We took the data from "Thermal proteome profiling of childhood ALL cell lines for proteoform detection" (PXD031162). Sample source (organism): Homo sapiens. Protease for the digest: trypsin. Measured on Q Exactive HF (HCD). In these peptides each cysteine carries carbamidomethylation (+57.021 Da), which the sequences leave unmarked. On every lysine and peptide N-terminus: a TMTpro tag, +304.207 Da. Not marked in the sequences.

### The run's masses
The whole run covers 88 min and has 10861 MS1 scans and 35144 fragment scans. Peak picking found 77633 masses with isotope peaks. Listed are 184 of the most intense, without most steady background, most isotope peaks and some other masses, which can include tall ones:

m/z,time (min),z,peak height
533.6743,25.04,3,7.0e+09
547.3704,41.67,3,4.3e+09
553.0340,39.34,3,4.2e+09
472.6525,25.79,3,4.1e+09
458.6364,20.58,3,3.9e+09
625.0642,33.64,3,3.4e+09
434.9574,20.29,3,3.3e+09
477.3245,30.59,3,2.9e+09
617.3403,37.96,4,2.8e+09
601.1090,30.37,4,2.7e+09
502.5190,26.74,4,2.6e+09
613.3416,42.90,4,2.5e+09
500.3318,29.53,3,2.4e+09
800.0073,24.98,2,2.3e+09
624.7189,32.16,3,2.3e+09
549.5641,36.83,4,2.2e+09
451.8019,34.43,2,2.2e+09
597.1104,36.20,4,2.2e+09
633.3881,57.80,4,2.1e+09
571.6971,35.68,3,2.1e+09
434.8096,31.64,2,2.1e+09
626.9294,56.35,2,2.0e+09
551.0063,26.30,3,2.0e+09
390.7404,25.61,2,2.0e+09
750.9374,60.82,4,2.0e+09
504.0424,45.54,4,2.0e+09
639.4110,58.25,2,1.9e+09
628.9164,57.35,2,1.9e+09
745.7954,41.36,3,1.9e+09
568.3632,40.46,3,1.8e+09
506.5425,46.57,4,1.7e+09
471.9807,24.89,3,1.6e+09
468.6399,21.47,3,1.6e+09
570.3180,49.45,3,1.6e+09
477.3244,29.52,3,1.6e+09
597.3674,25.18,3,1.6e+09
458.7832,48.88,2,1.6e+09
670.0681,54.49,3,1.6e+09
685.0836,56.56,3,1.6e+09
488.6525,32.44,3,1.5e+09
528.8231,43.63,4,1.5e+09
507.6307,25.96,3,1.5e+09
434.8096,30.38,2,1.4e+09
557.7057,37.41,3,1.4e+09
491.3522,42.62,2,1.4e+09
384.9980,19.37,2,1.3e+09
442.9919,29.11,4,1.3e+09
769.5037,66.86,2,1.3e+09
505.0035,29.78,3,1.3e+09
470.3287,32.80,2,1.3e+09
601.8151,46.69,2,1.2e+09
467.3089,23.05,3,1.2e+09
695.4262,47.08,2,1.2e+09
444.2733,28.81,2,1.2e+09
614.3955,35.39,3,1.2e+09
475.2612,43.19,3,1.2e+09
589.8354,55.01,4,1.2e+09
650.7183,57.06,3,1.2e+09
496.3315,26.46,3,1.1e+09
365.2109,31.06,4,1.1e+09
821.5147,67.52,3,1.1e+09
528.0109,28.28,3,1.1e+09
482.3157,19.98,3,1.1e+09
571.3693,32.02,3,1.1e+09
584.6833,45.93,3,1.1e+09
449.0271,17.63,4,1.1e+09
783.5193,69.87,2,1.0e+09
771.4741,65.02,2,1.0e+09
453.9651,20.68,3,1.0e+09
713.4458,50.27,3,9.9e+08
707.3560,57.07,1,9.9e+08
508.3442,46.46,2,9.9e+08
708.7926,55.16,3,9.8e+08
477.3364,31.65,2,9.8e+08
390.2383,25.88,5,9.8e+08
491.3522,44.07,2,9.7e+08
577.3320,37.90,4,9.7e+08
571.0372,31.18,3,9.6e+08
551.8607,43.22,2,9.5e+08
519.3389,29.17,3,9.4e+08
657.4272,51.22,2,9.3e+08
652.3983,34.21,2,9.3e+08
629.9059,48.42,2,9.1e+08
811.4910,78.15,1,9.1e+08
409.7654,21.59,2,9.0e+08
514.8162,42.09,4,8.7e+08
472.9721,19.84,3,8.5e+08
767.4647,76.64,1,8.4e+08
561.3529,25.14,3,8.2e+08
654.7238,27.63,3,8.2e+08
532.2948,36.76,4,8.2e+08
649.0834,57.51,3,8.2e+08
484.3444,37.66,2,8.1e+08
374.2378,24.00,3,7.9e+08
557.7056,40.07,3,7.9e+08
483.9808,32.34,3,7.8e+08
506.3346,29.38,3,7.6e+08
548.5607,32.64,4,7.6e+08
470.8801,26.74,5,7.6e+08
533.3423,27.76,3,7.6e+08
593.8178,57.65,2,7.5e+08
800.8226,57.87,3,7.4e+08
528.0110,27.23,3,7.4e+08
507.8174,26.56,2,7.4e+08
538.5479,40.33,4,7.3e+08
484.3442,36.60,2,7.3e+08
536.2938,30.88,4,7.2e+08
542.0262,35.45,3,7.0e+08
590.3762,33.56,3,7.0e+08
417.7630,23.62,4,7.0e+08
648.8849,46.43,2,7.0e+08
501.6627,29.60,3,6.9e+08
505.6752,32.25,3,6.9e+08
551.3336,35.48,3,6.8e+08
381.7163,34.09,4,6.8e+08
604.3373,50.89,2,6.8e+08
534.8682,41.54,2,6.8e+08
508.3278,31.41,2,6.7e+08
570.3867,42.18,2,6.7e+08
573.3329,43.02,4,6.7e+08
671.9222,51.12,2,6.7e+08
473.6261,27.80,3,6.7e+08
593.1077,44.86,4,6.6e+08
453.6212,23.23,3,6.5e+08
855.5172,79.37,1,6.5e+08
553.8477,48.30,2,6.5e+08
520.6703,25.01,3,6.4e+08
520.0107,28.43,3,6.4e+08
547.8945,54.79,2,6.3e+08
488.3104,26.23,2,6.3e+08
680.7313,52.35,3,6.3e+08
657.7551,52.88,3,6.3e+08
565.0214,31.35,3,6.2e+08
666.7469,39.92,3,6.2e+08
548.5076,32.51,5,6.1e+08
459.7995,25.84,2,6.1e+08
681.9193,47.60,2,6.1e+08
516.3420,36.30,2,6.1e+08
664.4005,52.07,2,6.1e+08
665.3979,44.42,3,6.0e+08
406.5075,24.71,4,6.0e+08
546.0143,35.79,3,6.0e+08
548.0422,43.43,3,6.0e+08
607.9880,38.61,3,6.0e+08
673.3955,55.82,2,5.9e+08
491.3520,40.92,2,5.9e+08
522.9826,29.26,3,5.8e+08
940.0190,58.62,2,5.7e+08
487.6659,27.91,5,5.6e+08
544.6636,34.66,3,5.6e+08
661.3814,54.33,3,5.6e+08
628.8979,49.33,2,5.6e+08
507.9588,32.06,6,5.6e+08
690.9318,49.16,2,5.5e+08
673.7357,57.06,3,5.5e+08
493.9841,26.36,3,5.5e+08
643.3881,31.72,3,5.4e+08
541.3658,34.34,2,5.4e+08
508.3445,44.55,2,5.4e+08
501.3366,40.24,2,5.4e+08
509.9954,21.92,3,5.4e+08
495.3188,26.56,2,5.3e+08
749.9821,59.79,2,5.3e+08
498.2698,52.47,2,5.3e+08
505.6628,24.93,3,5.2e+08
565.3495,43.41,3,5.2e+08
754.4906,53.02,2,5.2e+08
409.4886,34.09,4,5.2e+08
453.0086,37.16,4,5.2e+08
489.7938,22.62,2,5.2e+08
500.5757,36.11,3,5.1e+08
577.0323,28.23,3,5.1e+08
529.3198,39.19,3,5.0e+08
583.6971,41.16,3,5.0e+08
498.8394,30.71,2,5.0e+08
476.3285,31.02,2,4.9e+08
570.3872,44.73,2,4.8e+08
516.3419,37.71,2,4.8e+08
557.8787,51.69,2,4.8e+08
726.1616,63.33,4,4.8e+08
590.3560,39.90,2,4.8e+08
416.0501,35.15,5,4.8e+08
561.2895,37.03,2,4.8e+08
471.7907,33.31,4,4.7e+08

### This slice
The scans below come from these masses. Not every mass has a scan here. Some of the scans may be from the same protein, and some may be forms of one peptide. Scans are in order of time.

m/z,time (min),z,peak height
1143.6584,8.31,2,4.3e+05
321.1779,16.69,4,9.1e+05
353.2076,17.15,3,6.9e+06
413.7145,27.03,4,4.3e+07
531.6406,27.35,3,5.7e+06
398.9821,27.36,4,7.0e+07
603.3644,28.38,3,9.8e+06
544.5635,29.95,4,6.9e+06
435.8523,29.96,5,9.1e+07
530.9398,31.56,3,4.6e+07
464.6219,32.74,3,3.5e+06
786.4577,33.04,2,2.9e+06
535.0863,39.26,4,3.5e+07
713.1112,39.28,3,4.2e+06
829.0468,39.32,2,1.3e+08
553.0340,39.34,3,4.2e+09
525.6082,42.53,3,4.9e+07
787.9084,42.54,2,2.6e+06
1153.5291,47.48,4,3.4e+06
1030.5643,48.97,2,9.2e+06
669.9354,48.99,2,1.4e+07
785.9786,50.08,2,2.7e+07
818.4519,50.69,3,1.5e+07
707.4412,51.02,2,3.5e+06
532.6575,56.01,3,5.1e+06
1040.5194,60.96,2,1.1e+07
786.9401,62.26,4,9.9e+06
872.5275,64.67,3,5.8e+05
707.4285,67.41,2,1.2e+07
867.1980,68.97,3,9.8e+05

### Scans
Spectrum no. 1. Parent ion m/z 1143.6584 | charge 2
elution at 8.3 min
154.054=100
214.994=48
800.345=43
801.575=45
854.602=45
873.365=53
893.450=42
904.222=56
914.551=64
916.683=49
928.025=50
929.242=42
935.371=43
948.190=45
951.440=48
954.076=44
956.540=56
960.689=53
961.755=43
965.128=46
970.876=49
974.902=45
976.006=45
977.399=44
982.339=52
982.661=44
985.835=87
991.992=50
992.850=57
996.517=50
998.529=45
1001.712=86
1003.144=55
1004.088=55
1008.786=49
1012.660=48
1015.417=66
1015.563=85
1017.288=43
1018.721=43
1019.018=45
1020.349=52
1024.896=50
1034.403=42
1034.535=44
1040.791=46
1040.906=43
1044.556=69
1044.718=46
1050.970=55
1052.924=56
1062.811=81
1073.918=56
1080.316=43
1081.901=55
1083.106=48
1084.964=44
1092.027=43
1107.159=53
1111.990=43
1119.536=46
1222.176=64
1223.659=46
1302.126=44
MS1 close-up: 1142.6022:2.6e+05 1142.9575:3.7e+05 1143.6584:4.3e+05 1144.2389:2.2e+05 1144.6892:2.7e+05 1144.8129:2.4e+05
Rank 1: no confident match

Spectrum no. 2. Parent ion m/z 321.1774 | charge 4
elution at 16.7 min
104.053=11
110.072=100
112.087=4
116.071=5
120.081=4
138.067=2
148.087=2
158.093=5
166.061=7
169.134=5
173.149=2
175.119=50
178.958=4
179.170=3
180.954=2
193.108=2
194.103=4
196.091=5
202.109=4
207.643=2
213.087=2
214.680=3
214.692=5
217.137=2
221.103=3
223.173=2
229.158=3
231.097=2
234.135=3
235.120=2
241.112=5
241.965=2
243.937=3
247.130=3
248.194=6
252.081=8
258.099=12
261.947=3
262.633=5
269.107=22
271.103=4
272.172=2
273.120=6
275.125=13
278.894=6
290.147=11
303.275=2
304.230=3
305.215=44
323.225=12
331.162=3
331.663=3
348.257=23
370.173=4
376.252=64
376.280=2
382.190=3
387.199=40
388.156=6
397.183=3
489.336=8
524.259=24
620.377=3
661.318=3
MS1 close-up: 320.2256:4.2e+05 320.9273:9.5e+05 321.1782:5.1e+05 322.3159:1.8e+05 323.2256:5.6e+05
Rank 1: ALMHHPDR with an M+1 precursor [very high, 99%]
Source protein: DnaJ homolog subfamily C member 7 (DNAJC7, Q99615)
Peaks accounted for:
* 110.072 = H immonium
* 376.252 = b1
* 175.119 = y1
* 305.215 = intact tag
* 387.199 = y3
* 524.259 = y4
* 348.257 = a1
* 269.107 = internal MH
* 275.125 = internal HH
* 104.053 = M immonium
* 290.147 = y2
* 489.336 = b2
* 273.120 = y2-NH3
* 241.112 = internal MH-CO
* 262.633 = y4++
* 158.093 = y1-NH3
* 370.173 = y3-NH3
* 194.103 = y3++
* 112.087 = R-NH3 immonium
* 331.663 = y5++ M+1
* 661.318 = y5
* 331.162 = y5++
* 247.130 = internal HH-CO
* 620.377 = b3
* 382.190 = internal LMH
* 213.087 = internal PD
* 235.120 = internal HP

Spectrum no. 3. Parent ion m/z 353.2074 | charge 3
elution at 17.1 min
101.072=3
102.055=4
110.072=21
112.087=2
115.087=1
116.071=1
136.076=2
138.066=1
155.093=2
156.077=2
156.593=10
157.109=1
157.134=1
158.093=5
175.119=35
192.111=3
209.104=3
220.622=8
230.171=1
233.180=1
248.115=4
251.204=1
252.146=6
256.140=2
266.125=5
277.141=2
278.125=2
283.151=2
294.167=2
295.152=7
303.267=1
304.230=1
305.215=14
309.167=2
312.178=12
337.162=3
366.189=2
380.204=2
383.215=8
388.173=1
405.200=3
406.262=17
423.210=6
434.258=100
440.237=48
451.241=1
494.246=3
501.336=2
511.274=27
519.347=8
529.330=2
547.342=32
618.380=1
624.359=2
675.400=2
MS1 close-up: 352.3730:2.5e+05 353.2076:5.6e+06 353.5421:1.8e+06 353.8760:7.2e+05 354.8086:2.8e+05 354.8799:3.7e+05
Rank 1: ELAGAHR [very high, 99%]
Source protein: BRCA2 and CDKN1A-interacting protein (BCCIP, Q9P287)
Peaks accounted for:
* 434.258 = b1
* 440.237 = y4
* 175.119 = y1
* 547.342 = b2
* 511.274 = y5
* 110.072 = H immonium
* 406.262 = a1
* 305.215 = intact tag
* 312.178 = y2
* 156.593 = y2++
* 519.347 = a2
* 220.622 = y4++
* 383.215 = y3
* 295.152 = y2-NH3
* 423.210 = y4-NH3
* 266.125 = internal GAH
* 158.093 = y1-NH3
* 102.055 = E immonium
* 192.111 = y3++
* 494.246 = y5-NH3
* 209.104 = internal AH
* 337.162 = internal AGAH
* 529.330 = b2-H2O
* 675.400 = b4
* 624.359 = y6
* 366.189 = y3-NH3
* 112.087 = R-NH3 immonium
* 256.140 = y5++
* 294.167 = y2-H2O
* 618.380 = b3
* 157.109 = y1-H2O

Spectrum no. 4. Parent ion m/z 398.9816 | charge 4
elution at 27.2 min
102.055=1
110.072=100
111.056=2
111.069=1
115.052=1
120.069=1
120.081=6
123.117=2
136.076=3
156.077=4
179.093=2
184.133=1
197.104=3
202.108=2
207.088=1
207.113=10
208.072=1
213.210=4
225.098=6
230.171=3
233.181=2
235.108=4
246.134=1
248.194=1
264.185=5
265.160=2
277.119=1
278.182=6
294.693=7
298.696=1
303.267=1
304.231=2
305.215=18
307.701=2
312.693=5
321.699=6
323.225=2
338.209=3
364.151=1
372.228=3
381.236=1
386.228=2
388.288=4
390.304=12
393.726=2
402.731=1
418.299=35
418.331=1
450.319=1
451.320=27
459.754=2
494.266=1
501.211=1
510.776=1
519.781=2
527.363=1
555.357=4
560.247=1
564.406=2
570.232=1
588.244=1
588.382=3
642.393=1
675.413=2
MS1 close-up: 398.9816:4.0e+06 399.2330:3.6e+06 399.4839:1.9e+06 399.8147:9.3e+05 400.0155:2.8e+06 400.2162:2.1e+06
Rank 1: LHSFESHK [very high, 99%]
Source protein: Histone-binding protein RBBP4 (RBBP4, Q09028)
Peaks accounted for:
* 110.072 = H immonium
* 418.299 = b1
* 451.320 = y1
* 305.215 = intact tag
* 390.304 = a1
* 207.113 = internal SF-CO
* 294.693 = y2++
* 321.699 = b3++
* 278.182 = b2++
* 120.081 = F immonium
* 225.098 = internal HS
* 312.693 = b3-H2O++
* 235.108 = internal SF
* 555.357 = b2
* 197.104 = internal HS-CO
* 338.209 = y3++
* 588.382 = y2
* 675.413 = y3
* 393.726 = y4-H2O++
* 519.781 = y6++
* 459.754 = b5++
* 386.228 = b4-H2O++
* 494.266 = b6-H2O++
* 364.151 = internal SFE
* 102.055 = E immonium
* 207.088 = internal HS-H2O
* 642.393 = b3
* 277.119 = internal FE
* 501.211 = internal HSFE
* 510.776 = y6-H2O++
* 527.363 = a2
* 402.731 = y4++

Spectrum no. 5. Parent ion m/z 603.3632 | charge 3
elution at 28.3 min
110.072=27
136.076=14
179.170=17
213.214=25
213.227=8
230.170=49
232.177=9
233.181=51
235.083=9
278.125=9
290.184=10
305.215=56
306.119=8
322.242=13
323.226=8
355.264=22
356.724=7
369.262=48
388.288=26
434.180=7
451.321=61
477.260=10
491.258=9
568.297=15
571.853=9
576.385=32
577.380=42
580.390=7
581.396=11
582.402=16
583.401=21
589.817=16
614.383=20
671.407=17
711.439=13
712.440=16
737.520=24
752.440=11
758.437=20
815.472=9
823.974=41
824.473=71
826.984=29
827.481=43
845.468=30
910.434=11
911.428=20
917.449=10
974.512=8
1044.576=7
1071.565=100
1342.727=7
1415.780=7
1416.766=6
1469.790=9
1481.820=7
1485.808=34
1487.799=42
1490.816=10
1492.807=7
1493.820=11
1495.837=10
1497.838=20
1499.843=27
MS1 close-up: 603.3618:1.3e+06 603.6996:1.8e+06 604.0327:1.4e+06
Rank 1: KPESSGYK [very high, 99%]
Source protein: Ubinuclein-1 (UBN1, Q9NPG3)
Peaks accounted for:
* 1071.565 = y7
* 451.321 = y1
* 305.215 = intact tag
* 369.262 = b1++
* 845.468 = y5
* 737.520 = b1
* 758.437 = y4
* 614.383 = y2
* 671.407 = y3
* 136.076 = Y immonium
* 974.512 = y6

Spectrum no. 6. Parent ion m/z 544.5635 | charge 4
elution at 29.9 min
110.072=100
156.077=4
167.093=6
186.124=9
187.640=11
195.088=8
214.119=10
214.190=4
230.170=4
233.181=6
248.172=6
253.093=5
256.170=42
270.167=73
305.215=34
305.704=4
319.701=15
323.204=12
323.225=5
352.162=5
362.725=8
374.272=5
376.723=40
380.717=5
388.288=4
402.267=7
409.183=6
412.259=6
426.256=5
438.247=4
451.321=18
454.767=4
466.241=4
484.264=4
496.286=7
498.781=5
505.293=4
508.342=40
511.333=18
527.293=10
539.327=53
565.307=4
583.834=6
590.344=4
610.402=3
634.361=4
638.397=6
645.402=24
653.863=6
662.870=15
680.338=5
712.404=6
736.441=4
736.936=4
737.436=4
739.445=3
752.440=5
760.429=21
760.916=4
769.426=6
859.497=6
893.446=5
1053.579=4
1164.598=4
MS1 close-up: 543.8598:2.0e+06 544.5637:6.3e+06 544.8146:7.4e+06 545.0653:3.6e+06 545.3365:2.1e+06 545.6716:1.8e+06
Rank 1: PHVNVGTIGHVDHGK [very high, 99%]
Source protein: Elongation factor Tu, mitochondrial (TUFM, P49411)
Peaks accounted for:
* 110.072 = H immonium
* 270.167 = b2++
* 539.327 = b2
* 508.342 = y2
* 376.723 = b4++
* 305.215 = intact tag
* 645.402 = y3
* 760.429 = y4
* 511.333 = a2
* 451.321 = y1
* 319.701 = b3++
* 662.870 = y10++
* 323.204 = y3++
* 527.293 = y7++
* 214.119 = internal VN
* 186.124 = internal VN-CO
* 195.088 = internal GH
* 496.286 = b7-H2O++
* 402.267 = b1
* 167.093 = internal GH-CO
* 859.497 = y5
* 409.183 = internal GHVD
* 653.863 = y10-H2O++
* 583.834 = y8++
* 712.404 = y11++
* 638.397 = b3
* 769.426 = y12++
* 380.717 = y4++
* 426.256 = b5++
* 374.272 = a1
* 352.162 = internal HVD
* 498.781 = y6++
* 752.440 = b4
* 253.093 = internal DH
* 1053.579 = y7
* 454.767 = b6++
* 505.293 = b7++
* 634.361 = y9++
* 760.916 = y12-NH3++
* 590.344 = b9++
* 610.402 = a3

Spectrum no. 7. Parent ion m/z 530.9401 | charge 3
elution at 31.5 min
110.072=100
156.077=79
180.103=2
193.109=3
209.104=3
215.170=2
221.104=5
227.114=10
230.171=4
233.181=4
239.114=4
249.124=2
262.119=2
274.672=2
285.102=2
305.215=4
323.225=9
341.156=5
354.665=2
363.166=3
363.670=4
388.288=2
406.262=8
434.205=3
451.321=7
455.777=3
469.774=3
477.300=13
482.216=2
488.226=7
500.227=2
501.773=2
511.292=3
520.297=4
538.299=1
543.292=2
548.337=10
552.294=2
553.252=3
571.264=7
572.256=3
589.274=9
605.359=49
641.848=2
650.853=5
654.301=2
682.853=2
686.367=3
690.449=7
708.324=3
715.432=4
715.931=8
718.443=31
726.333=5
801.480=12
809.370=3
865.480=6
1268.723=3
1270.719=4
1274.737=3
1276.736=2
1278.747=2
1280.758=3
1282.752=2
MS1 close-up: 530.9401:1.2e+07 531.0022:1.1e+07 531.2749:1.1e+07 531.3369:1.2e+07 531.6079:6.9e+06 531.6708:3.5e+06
Rank 1: TAAGLM[+15.9949]HTFNAH [very high, 99%]
Source protein: Selenide, water dikinase 1 (SEPHS1, P49903) (or a close relative)
Peaks accounted for:
* 110.072 = H immonium
* 156.077 = y1
* 605.359 = b4
* 718.443 = b5
* 477.300 = b2
* 801.480 = b6-CH4SO
* 548.337 = b3
* 227.114 = y2
* 589.274 = y5
* 406.262 = b1
* 690.449 = a5
* 488.226 = y4
* 571.264 = y5-H2O
* 865.480 = b6
* 341.156 = y3
* 726.333 = y6
* 221.104 = internal HT-H2O
* 305.215 = intact tag
* 239.114 = internal HT
* 363.670 = y6++
* 809.370 = y7-CH4SO
* 708.324 = y6-H2O
* 209.104 = y2-H2O
* 363.166 = internal TFN
* 434.205 = internal TFNA
* 285.102 = internal M[+15.9949]H
* 354.665 = y6-H2O++
* 249.124 = internal TF
* 543.292 = b8-H2O++
* 500.227 = internal HTFN
* 552.294 = b8++
* 682.853 = b10++
* 262.119 = internal FN
* 501.773 = b7++

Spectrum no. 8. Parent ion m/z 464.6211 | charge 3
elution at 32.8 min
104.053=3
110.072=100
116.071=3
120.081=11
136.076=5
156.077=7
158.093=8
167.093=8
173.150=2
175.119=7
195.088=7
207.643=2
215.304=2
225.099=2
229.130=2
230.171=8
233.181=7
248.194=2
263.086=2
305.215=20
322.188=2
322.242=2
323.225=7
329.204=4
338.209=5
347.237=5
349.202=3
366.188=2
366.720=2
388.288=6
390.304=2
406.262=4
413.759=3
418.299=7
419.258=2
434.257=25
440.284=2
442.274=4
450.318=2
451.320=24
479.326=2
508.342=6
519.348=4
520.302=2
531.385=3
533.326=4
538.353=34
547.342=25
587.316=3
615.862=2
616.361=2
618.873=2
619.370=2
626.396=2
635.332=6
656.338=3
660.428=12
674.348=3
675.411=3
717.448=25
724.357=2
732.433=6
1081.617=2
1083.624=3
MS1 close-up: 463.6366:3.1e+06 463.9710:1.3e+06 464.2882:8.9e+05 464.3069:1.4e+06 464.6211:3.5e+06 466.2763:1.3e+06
Rank 1: ELLGHSK [very high, 99%]
Source protein: Elongation factor Tu, mitochondrial (TUFM, P49411)
Peaks accounted for:
* 110.072 = H immonium
* 538.353 = y2
* 434.257 = b1
* 547.342 = b2
* 717.448 = b4
* 451.320 = y1
* 305.215 = intact tag
* 660.428 = b3
* 167.093 = internal GH-CO
* 195.088 = internal GH
* 732.433 = y4
* 338.209 = y3++
* 519.348 = a2
* 406.262 = a1
* 329.204 = y3-H2O++
* 675.411 = y3
* 225.099 = internal HS
* 366.720 = y4++

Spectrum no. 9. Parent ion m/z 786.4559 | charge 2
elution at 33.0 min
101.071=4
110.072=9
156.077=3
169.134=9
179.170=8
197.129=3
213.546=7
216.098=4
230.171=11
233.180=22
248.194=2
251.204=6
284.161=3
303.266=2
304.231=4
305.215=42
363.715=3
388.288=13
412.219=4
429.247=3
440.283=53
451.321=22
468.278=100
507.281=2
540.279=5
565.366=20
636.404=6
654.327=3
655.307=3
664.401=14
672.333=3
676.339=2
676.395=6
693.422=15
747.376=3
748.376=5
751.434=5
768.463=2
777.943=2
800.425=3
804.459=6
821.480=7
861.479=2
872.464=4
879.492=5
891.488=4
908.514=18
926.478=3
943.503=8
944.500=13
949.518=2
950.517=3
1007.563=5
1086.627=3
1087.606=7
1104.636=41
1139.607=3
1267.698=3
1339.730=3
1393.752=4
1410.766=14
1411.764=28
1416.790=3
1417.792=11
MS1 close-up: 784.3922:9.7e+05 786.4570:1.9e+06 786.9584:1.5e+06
Rank 1: YPVSQQNK [very high, 99%]
Source protein: Tyrosine-protein kinase BTK (BTK, Q06187)
Peaks accounted for:
* 468.278 = b1
* 440.283 = a1
* 305.215 = intact tag
* 1104.636 = y7
* 451.321 = y1
* 565.366 = y2
* 908.514 = y5
* 693.422 = y3
* 664.401 = b3
* 169.134 = internal PV-CO
* 1087.606 = y7-NH3
* 821.480 = y4
* 804.459 = y4-NH3
* 636.404 = a3
* 676.395 = y3-NH3
* 879.492 = b5
* 751.434 = b4
* 540.279 = internal PVSQQ
* 891.488 = y5-NH3
* 412.219 = internal PVSQ
* 101.071 = Q immonium
* 216.098 = internal SQ
* 197.129 = internal PV
* 284.161 = internal PVS
* 1086.627 = y7-H2O
* 861.479 = b5-H2O
* 777.943 = p-NH3++

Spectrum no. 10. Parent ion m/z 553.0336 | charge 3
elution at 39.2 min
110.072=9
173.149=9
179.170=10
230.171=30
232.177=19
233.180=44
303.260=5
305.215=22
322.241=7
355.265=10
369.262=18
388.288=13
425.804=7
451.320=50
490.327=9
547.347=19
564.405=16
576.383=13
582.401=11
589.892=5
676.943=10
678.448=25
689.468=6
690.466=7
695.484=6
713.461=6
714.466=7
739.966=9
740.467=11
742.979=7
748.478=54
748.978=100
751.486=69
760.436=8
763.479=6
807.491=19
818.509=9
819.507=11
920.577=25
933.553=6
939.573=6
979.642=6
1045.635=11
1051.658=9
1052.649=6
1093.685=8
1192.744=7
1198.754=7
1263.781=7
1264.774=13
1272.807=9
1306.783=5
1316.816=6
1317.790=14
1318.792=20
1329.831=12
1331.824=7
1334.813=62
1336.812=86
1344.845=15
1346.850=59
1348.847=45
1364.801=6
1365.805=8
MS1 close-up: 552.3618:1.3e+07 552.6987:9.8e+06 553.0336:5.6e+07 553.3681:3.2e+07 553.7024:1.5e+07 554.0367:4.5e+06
Rank 1: KLEGGIK [high, 95%]
Source protein: Nucleosome-remodeling factor subunit BPTF (BPTF, Q12830)
Peaks accounted for:
* 451.320 = y1
* 920.577 = y6
* 678.448 = y4
* 305.215 = intact tag
* 547.347 = b5++
* 807.491 = y5
* 369.262 = b1++
* 564.405 = y2
* 490.327 = b3++
* 1093.685 = b5
* 425.804 = b2++
* 979.642 = b3

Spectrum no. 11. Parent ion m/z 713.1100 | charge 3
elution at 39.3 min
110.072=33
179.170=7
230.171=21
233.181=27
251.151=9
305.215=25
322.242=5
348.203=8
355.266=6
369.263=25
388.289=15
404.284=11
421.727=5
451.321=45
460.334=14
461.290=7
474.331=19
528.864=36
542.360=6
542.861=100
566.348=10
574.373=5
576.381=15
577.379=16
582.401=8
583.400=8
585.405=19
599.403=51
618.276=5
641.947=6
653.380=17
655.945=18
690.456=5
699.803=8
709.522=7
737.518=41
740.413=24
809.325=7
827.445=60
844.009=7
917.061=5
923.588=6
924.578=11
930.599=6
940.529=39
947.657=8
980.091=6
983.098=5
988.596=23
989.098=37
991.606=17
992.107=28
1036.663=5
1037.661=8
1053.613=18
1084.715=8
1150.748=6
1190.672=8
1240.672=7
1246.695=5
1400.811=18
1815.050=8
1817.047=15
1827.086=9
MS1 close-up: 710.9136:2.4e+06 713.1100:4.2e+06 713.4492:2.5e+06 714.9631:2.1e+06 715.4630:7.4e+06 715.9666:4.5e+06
Rank 1: KPLHLISSSDK [very high, 99%]
Source protein: Intermembrane lipid transfer protein VPS13C (VPS13C, Q709C8)
Peaks accounted for:
* 542.861 = b4++
* 827.445 = y5
* 599.403 = b5++
* 451.321 = y1
* 737.518 = b1
* 940.529 = y6
* 110.072 = H immonium
* 305.215 = intact tag
* 369.263 = b1++
* 740.413 = y4
* 474.331 = b3++
* 1400.811 = y10
* 1053.613 = y7
* 655.945 = b6++
* 653.380 = y3
* 566.348 = y2
* 251.151 = internal LH
* 1190.672 = y8
* 947.657 = b3
* 1084.715 = b4
* 348.203 = internal PLH
* 461.290 = internal PLHL
* 709.522 = a1
* 844.009 = b10++
* 574.373 = internal PLHLI
* 690.456 = b7-H2O++

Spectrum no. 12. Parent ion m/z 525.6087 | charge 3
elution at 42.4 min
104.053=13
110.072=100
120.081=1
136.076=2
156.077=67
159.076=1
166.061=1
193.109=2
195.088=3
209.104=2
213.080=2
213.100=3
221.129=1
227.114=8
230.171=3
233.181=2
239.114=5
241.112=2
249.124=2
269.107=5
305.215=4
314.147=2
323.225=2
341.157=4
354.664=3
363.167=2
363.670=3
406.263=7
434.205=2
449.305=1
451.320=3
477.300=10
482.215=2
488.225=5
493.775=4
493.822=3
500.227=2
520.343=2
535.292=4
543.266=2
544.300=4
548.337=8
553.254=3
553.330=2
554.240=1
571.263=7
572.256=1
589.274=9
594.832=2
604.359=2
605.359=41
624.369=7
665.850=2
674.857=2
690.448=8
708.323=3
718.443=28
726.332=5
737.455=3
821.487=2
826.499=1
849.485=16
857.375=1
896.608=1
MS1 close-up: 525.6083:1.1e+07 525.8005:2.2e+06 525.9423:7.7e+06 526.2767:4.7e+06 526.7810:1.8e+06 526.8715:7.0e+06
Against scan 7, this peptide measures about 15.99 Da lighter. Shared peaks include that scan's b5, y1, y2, y3, y4, y5, y6 and y6++. Moved by the same mass, divided by the ion's charge: scan 7's b6 to 849.485, b7++ to 493.775, b8++ to 544.300, b10++ to 674.857.
Rank 1: TAAGLMHTFNAH [very high, 99%]
Source protein: Selenide, water dikinase 1 (SEPHS1, P49903) (or a close relative)
Peaks accounted for:
* 110.072 = H immonium
* 156.077 = y1
* 605.359 = b4
* 718.443 = b5
* 849.485 = b6
* 104.053 = M immonium
* 477.300 = b2
* 589.274 = y5
* 548.337 = b3
* 227.114 = y2
* 690.448 = a5
* 571.263 = y5-H2O
* 406.263 = b1
* 269.107 = internal MH
* 239.114 = internal HT
* 726.332 = y6
* 488.225 = y4
* 544.300 = b8++
* 305.215 = intact tag
* 341.157 = y3
* 535.292 = b8-H2O++
* 493.775 = b7++
* 354.664 = y6-H2O++
* 363.670 = y6++
* 708.323 = y6-H2O
* 363.167 = internal TFN
* 209.104 = y2-H2O
* 821.487 = a6
* 434.205 = internal TFNA
* 665.850 = b10-H2O++
* 500.227 = internal HTFN
* 241.112 = internal MH-CO
* 249.124 = internal TF
* 674.857 = b10++
* 520.343 = a3
* 120.081 = F immonium
* 857.375 = y7
* 221.129 = internal TF-CO
* 449.305 = a2

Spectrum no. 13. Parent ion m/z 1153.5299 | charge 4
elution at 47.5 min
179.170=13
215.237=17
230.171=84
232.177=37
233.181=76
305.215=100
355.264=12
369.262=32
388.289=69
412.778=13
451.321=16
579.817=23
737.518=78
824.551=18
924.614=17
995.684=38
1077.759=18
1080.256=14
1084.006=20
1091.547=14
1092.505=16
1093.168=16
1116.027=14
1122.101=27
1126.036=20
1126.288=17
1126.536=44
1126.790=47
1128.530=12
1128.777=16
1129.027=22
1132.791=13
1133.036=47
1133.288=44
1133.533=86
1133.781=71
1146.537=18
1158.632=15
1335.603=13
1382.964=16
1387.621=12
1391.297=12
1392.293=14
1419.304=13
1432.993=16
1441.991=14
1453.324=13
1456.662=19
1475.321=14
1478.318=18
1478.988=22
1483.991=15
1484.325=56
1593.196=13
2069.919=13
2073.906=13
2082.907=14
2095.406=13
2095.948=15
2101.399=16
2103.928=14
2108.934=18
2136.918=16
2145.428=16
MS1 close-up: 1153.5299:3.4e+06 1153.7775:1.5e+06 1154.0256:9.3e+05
Rank 1: no peptide assigned

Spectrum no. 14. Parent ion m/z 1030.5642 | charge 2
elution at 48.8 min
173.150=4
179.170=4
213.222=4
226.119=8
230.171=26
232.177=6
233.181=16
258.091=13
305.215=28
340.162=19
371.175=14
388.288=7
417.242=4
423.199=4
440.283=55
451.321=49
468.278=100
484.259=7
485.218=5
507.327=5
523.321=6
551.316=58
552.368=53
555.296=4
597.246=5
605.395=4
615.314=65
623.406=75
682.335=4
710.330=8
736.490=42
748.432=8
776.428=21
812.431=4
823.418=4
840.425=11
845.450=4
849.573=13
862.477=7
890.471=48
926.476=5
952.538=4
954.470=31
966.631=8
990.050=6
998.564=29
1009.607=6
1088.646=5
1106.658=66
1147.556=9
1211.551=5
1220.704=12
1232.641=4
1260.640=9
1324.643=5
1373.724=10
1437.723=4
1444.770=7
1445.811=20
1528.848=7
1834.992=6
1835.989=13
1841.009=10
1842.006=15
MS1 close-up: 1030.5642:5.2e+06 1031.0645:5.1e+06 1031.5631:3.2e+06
Rank 1: YM[+15.9949]PQNPCIIATK [very high, 99%]
Source protein: Histone-binding protein RBBP4 (RBBP4, Q09028)
Peaks accounted for:
* 468.278 = b1
* 623.406 = y3
* 1106.658 = y7
* 615.314 = b2
* 551.316 = b2-CH4SO
* 440.283 = a1
* 552.368 = y2
* 451.321 = y1
* 890.471 = b5-CH4SO
* 736.490 = y4
* 954.470 = b5
* 998.564 = p-CH4SO++
* 305.215 = intact tag
* 776.428 = b4-CH4SO
* 1445.811 = y10
* 340.162 = internal PQN
* 371.175 = internal PCI
* 849.573 = y5
* 258.091 = internal PC
* 1220.704 = y8
* 840.425 = b4
* 1373.724 = b9-CH4SO
* 1147.556 = b7-CH4SO
* 1260.640 = b8-CH4SO
* 226.119 = internal PQ
* 710.330 = internal PQNPCI
* 484.259 = internal PCII
* 1444.770 = b10-CH4SO
* 1528.848 = y11-CH4SO
* 1009.607 = y6
* 1211.551 = b7
* 1088.646 = y7-H2O
* 926.476 = a5
* 597.246 = internal PQNPC
* 1324.643 = b8
* 485.218 = internal NPCI
* 555.296 = internal PCIIA
* 605.395 = y3-H2O
* 812.431 = a4
* 1437.723 = b9

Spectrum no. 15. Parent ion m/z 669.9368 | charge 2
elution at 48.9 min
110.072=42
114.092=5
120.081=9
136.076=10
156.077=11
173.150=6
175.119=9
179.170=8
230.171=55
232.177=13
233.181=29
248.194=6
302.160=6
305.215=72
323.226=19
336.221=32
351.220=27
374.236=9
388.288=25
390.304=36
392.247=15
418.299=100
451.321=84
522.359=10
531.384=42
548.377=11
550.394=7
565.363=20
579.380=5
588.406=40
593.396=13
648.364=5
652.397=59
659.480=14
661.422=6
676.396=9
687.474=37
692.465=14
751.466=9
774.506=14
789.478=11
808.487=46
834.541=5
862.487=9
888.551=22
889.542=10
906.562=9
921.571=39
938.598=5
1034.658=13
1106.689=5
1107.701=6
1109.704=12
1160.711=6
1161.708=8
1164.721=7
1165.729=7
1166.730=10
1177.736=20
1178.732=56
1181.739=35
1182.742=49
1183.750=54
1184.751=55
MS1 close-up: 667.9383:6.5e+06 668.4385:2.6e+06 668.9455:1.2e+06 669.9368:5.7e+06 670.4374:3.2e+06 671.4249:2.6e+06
Rank 1: LLGVSNK [very high, 99%]
Source protein: Selenide, water dikinase 1 (SEPHS1, P49903)
Peaks accounted for:
* 418.299 = b1
* 451.321 = y1
* 305.215 = intact tag
* 652.397 = y3
* 808.487 = y5
* 531.384 = b2
* 588.406 = b3
* 921.571 = y6
* 687.474 = b4
* 390.304 = a1
* 888.551 = b6
* 565.363 = y2
* 774.506 = b5
* 659.480 = a4
* 751.466 = y4
* 661.422 = p-NH3++

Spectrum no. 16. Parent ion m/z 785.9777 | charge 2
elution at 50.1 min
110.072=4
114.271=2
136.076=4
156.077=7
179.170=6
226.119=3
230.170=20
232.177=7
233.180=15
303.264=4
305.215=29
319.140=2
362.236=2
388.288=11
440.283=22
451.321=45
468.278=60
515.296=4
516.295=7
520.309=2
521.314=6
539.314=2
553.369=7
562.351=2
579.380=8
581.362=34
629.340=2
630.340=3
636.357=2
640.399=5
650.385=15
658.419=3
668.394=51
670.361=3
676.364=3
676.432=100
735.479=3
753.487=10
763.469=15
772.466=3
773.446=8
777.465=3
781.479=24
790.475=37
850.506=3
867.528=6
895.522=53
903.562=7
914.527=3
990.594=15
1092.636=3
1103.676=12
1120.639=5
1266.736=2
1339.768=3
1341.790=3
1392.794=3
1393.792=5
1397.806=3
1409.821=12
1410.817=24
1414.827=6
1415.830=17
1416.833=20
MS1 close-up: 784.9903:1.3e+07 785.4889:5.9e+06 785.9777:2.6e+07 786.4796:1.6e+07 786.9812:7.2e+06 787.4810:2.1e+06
Rank 1: YLSINPQK [very high, 99%]
Source protein: Beta-centractin (ACTR1B, P42025) (or a close relative)
Peaks accounted for:
* 676.432 = y3
* 468.278 = b1
* 895.522 = b5
* 668.394 = b3
* 451.321 = y1
* 790.475 = y4
* 581.362 = b2
* 305.215 = intact tag
* 781.479 = b4
* 440.283 = a1
* 763.469 = b4-H2O
* 650.385 = b3-H2O
* 990.594 = y6
* 1103.676 = y7
* 753.487 = a4
* 773.446 = y4-NH3
* 579.380 = y2
* 903.562 = y5
* 553.369 = a2
* 867.528 = a5
* 640.399 = a3
* 1120.639 = b7
* 136.076 = Y immonium
* 658.419 = y3-H2O
* 777.465 = p-NH3++
* 772.466 = y4-H2O
* 226.119 = internal PQ
* 1092.636 = a7
* 562.351 = y2-NH3

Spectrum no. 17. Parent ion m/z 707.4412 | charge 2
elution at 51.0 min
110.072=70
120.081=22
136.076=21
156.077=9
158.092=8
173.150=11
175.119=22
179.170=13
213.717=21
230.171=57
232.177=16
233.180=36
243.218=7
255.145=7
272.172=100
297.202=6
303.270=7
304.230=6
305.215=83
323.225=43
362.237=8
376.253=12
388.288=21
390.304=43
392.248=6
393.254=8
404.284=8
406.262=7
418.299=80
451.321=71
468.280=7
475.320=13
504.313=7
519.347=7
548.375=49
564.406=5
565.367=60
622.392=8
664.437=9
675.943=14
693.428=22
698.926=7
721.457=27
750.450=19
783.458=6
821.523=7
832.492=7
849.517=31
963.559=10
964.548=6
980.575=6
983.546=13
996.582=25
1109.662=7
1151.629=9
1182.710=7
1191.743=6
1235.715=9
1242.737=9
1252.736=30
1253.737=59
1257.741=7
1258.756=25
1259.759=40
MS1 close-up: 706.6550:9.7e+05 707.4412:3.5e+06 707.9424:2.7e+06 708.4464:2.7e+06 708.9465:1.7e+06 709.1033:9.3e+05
Rank 1: LFQGVNK [very high, 99%]
Source protein: GRB10-interacting GYF protein 2 (GIGYF2, Q6Y7W6)
Peaks accounted for:
* 305.215 = intact tag
* 418.299 = b1
* 451.321 = y1
* 565.367 = b2
* 390.304 = a1
* 849.517 = b5
* 721.457 = y4
* 996.582 = y6
* 120.081 = F immonium
* 693.428 = b3
* 750.450 = b4
* 963.559 = b6
* 664.437 = y3
* 698.926 = p-NH3++
* 832.492 = b5-NH3
* 821.523 = a5

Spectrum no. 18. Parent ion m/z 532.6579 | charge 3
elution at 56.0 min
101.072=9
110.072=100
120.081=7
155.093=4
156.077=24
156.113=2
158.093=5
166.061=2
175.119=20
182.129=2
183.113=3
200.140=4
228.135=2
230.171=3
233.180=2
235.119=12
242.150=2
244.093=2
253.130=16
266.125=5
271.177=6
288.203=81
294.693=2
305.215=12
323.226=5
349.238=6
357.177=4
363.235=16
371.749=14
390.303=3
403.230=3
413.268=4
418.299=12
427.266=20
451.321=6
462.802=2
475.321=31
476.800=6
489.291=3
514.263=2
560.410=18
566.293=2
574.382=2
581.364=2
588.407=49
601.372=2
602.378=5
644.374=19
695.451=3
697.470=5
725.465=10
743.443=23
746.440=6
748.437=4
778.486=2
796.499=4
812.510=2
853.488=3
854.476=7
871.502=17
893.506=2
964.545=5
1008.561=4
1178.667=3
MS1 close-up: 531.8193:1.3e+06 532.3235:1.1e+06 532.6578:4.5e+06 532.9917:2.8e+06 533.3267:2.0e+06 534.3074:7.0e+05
Rank 1: LGLHQVLQDLR [very high, 99%]
Source protein: Protein diaphanous homolog 1 (DIAPH1, O60610)
Peaks accounted for:
* 110.072 = H immonium
* 288.203 = y2
* 588.407 = b3
* 475.321 = b2
* 743.443 = y6
* 427.266 = b5++
* 175.119 = y1
* 644.374 = y5
* 560.410 = a3
* 871.502 = y7
* 363.235 = b4++
* 305.215 = intact tag
* 418.299 = b1
* 725.465 = b4
* 101.072 = Q immonium
* 854.476 = y7-NH3
* 476.800 = b6++
* 271.177 = y2-NH3
* 266.125 = internal HQ
* 158.093 = y1-NH3
* 697.470 = a4
* 357.177 = internal LQD
* 1008.561 = y8
* 200.140 = internal QV-CO
* 390.303 = a1
* 403.230 = y3
* 853.488 = y7-H2O
* 1178.667 = y10
* 228.135 = internal QV
* 242.150 = internal LQ
* 244.093 = internal QD
* 514.263 = y4-NH3

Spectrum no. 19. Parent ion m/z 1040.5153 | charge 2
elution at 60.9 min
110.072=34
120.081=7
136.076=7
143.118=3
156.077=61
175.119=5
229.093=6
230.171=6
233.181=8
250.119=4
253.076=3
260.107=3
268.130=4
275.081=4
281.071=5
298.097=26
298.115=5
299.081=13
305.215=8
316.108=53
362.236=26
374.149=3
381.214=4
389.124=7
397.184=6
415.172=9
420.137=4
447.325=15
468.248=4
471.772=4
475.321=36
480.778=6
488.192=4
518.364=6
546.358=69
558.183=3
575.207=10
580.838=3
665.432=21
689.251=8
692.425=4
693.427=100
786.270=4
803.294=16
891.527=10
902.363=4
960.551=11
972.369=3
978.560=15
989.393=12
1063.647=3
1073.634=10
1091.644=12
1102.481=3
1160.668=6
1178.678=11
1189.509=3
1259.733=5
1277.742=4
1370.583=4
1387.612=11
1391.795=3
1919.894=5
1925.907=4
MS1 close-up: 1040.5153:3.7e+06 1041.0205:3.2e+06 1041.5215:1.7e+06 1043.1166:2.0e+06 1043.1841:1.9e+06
Rank 1: GIAFPTSISVNNCVCH [very high, 99%]
Source protein: Proliferation-associated protein 2G4 (PA2G4, Q9UQ80)
Peaks accounted for:
* 693.427 = b4
* 546.358 = b3
* 156.077 = y1
* 316.108 = y2
* 475.321 = b2
* 110.072 = H immonium
* 298.097 = y2-H2O
* 362.236 = b1
* 665.432 = a4
* 803.294 = y6
* 978.560 = b7
* 447.325 = a2
* 989.393 = y8
* 1091.644 = b8
* 1387.612 = y12
* 1178.678 = b9
* 960.551 = b7-H2O
* 1073.634 = b8-H2O
* 891.527 = b6
* 575.207 = y4
* 415.172 = y3
* 689.251 = y5
* 305.215 = intact tag
* 120.081 = F immonium
* 389.124 = internal NNC
* 1160.668 = b9-H2O
* 229.093 = internal NN
* 518.364 = a3
* 1259.733 = b10-H2O
* 902.363 = y7
* 275.081 = internal NC
* 1370.583 = y12-NH3
* 488.192 = internal VNNC
* 420.137 = internal CVC
* 786.270 = y6-NH3
* 1277.742 = b10
* 1102.481 = y9
* 1391.795 = b11
* 972.369 = y8-NH3
* 374.149 = internal NCV
* 260.107 = internal CV
* 1189.509 = y10
* 1063.647 = a8

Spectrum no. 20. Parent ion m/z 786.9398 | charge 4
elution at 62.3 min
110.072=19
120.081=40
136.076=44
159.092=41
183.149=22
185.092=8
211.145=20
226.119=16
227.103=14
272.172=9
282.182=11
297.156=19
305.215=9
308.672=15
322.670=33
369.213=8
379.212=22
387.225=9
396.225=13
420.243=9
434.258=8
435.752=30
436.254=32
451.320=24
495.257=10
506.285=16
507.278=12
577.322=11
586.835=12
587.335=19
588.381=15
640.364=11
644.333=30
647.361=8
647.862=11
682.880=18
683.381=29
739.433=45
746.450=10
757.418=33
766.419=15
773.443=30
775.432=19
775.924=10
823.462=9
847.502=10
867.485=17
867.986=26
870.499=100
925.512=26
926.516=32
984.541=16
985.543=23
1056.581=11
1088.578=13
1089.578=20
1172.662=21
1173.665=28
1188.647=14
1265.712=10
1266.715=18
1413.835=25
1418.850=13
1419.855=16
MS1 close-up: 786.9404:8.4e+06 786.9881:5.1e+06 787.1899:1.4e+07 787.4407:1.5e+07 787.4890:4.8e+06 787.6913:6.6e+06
Rank 1: DSHLIPTPQAPSIAFPLANPPVAPHPR [very high, 99%]
Source protein: DNA topoisomerase 2-binding protein 1 (TOPBP1, Q92547)
Peaks accounted for:
* 870.499 = b5
* 120.081 = F immonium
* 322.670 = b3++
* 757.418 = b4
* 926.516 = y18++
* 436.254 = b5++ M+1
* 644.333 = b3
* 773.443 = y7
* 435.752 = b5++
* 683.381 = b10++ M+1
* 379.212 = b4++
* 183.149 = internal IP-CO
* 211.145 = internal IP
* 297.156 = internal PQA
* 110.072 = H immonium
* 682.880 = b10++
* 984.541 = y9
* 506.285 = y4
* 226.119 = internal PQ
* 396.225 = internal PLAN
* 507.278 = b2
* 577.322 = y5
* 647.862 = b9++ M+1
* 282.182 = internal PLA
* 1265.712 = y12
* 495.257 = internal PTPQA
* 420.243 = b1
* 305.215 = intact tag
* 387.225 = y7++
* 272.172 = y2
* 369.213 = internal APSI
* 185.092 = internal PS
* 647.361 = b9++

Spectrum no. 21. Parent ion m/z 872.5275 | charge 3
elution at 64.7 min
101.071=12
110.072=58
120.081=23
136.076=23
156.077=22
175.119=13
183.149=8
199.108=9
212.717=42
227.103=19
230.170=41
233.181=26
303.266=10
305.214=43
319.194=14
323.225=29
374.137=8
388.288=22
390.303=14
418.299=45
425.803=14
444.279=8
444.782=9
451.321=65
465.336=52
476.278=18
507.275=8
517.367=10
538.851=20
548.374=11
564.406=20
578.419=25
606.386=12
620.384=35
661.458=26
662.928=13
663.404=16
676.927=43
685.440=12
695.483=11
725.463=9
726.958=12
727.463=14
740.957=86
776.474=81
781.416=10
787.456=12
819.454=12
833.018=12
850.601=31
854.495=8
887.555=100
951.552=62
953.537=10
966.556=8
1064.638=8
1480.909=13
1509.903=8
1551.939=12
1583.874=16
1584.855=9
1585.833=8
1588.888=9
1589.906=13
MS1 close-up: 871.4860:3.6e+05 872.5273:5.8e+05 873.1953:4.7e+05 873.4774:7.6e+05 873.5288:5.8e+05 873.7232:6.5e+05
Rank 1: LKPEYLQALPE[+14.0157]M[+15.9949]LK [moderate, 75%]
Source protein: Glutathione S-transferase Mu 2 (GSTM2, P28161), if the peptide is right
Peaks accounted for:
* 887.555 = y5-CH4SO
* 740.957 = b7++
* 776.474 = b8++
* 451.321 = y1
* 951.552 = y5
* 418.299 = b1
* 305.214 = intact tag
* 676.927 = b6++
* 620.384 = b5++
* 850.601 = b2
* 136.076 = Y immonium
* 564.406 = y2
* 538.851 = b4++
* 227.103 = internal PE
* 476.278 = y5++
* 390.303 = a1
* 425.803 = b2++
* 1480.909 = b7
* 1551.939 = b8
* 833.018 = b9++
* 101.071 = Q immonium
* 199.108 = internal PE-CO
* 1064.638 = y6
* 444.279 = y5-CH4SO++
* 854.495 = y4

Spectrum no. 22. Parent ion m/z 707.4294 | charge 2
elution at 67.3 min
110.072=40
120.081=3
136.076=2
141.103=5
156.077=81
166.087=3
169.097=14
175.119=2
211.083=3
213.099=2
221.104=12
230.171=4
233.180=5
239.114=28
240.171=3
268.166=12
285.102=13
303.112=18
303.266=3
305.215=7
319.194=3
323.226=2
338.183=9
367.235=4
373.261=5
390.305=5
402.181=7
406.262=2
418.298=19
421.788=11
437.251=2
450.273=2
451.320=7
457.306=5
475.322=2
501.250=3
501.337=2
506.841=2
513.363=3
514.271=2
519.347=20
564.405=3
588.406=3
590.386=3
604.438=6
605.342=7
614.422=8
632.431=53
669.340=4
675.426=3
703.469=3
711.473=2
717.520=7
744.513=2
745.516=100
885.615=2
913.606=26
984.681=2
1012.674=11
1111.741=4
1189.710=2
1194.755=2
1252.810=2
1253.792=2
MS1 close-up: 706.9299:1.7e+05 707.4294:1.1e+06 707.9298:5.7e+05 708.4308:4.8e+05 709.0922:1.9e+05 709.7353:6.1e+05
Rank 1: LTLLPAVVM[+15.9949]H [very high, 99%]
Source protein: Protein IWS1 homolog (IWS1, Q96ST2)
Peaks accounted for:
* 745.516 = b4
* 156.077 = y1
* 632.431 = b3
* 110.072 = H immonium
* 239.114 = y2-CH4SO
* 913.606 = b6
* 519.347 = b2
* 418.298 = b1
* 303.112 = y2
* 169.097 = internal PA
* 285.102 = y2-H2O
* 268.166 = internal PAV
* 1012.674 = b7
* 338.183 = y3-CH4SO
* 614.422 = b3-H2O
* 717.520 = a4
* 402.181 = y3
* 305.215 = intact tag
* 605.342 = y6-CH4SO
* 604.438 = a3
* 141.103 = internal PA-CO
* 390.305 = a1
* 669.340 = y6
* 367.235 = internal PAVV
* 1111.741 = b8
* 675.426 = p-CH4SO++
* 501.250 = y4
* 437.251 = y4-CH4SO
* 501.337 = b2-H2O
* 514.271 = internal PAVVM[+15.9949]
* 984.681 = a7
* 885.615 = a6

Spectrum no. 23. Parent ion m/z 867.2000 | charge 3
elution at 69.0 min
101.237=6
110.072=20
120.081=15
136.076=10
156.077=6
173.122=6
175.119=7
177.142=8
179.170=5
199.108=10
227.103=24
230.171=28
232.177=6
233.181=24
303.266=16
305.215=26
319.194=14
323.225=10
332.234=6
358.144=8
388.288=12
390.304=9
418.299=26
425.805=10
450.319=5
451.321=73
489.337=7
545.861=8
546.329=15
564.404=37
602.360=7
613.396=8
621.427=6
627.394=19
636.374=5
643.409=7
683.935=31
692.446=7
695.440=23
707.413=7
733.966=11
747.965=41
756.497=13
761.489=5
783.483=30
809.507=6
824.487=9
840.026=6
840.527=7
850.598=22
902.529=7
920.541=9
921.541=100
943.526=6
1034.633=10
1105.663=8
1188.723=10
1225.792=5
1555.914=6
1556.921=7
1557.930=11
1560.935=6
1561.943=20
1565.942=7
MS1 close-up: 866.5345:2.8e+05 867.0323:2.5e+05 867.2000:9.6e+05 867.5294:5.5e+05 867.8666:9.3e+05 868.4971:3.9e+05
Rank 1: LKPE[+14.0157]YLQALPEMLK [high, 90%]
Source protein: Glutathione S-transferase Mu 2 (GSTM2, P28161)
Peaks accounted for:
* 921.541 = y5
* 451.321 = y1
* 747.965 = b7++
* 564.404 = y2
* 683.935 = b6++
* 783.483 = b8++
* 418.299 = b1
* 305.215 = intact tag
* 227.103 = internal PE
* 695.440 = y3
* 850.598 = b2
* 627.394 = b5++
* 199.108 = internal PE-CO
* 425.805 = b2++
* 1034.633 = y6
* 136.076 = Y immonium
* 390.304 = a1
* 824.487 = y4
* 545.861 = b4++
* 358.144 = internal PEM
* 1105.663 = y7
* 840.527 = b9++ M+1
* 1565.942 = b8
* 840.026 = b9++

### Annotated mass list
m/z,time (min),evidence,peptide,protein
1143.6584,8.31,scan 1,unlabelled,-
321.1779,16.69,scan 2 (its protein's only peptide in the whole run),ALMHHPDR with an M+1 precursor,DNAJC7 (rests on one peptide)
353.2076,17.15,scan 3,ELAGAHR,BCCIP
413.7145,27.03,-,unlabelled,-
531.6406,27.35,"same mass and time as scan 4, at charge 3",LHSFESHK,RBBP4
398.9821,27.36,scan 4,LHSFESHK,RBBP4
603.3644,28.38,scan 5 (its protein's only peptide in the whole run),KPESSGYK,UBN1 (rests on one peptide)
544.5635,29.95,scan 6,PHVNVGTIGHVDHGK,TUFM
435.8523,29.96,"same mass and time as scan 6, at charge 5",PHVNVGTIGHVDHGK,TUFM
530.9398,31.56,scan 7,TAAGLM[+15.9949]HTFNAH,SEPHS1 (or a close relative)
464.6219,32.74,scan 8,ELLGHSK,TUFM
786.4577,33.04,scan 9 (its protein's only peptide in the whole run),YPVSQQNK,BTK (rests on one peptide)
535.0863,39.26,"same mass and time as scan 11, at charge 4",KPLHLISSSDK,VPS13C
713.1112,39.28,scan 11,KPLHLISSSDK,VPS13C
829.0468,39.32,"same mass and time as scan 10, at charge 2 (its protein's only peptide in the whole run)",KLEGGIK,BPTF (rests on one peptide)
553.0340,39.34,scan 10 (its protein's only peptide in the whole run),KLEGGIK,BPTF (rests on one peptide)
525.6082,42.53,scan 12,TAAGLMHTFNAH,SEPHS1 (or a close relative)
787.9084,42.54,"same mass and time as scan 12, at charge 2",TAAGLMHTFNAH,SEPHS1 (or a close relative)
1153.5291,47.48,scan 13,unlabelled,-
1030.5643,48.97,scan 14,YM[+15.9949]PQNPCIIATK,RBBP4
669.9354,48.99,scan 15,LLGVSNK,SEPHS1
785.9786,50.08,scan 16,YLSINPQK,ACTR1B (or a close relative)
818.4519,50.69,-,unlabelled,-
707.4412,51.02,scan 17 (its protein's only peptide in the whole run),LFQGVNK,GIGYF2 (rests on one peptide)
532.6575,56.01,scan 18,LGLHQVLQDLR,DIAPH1
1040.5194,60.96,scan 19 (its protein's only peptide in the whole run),GIAFPTSISVNNCVCH,PA2G4 (rests on one peptide)
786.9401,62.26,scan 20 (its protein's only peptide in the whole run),DSHLIPTPQAPSIAFPLANPPVAPHPR,TOPBP1 (rests on one peptide)
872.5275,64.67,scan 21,LKPEYLQALPE[+14.0157]M[+15.9949]LK (uncertain),"GSTM2, if the peptide is right"
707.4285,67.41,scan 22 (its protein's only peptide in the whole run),LTLLPAVVM[+15.9949]H,IWS1 (rests on one peptide)
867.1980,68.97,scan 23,LKPE[+14.0157]YLQALPEMLK,GSTM2

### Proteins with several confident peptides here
- Scans 4 and 14: 2 peptides of Histone-binding protein RBBP4 (RBBP4, Q09028). These scans cover residues 132-143 and 310-317 of its 425 residues.
- Scans 6 and 8: 2 peptides of Elongation factor Tu, mitochondrial (TUFM, P49411). These scans cover residues 59-73 and 294-300 of its 455 residues.
- Scans 7, 12 and 15: 2 peptides of Selenide, water dikinase 1 (SEPHS1, P49903). These scans cover residues 125-131 and 250-261 of its 392 residues. 1 of the peptides could also come from a close relative.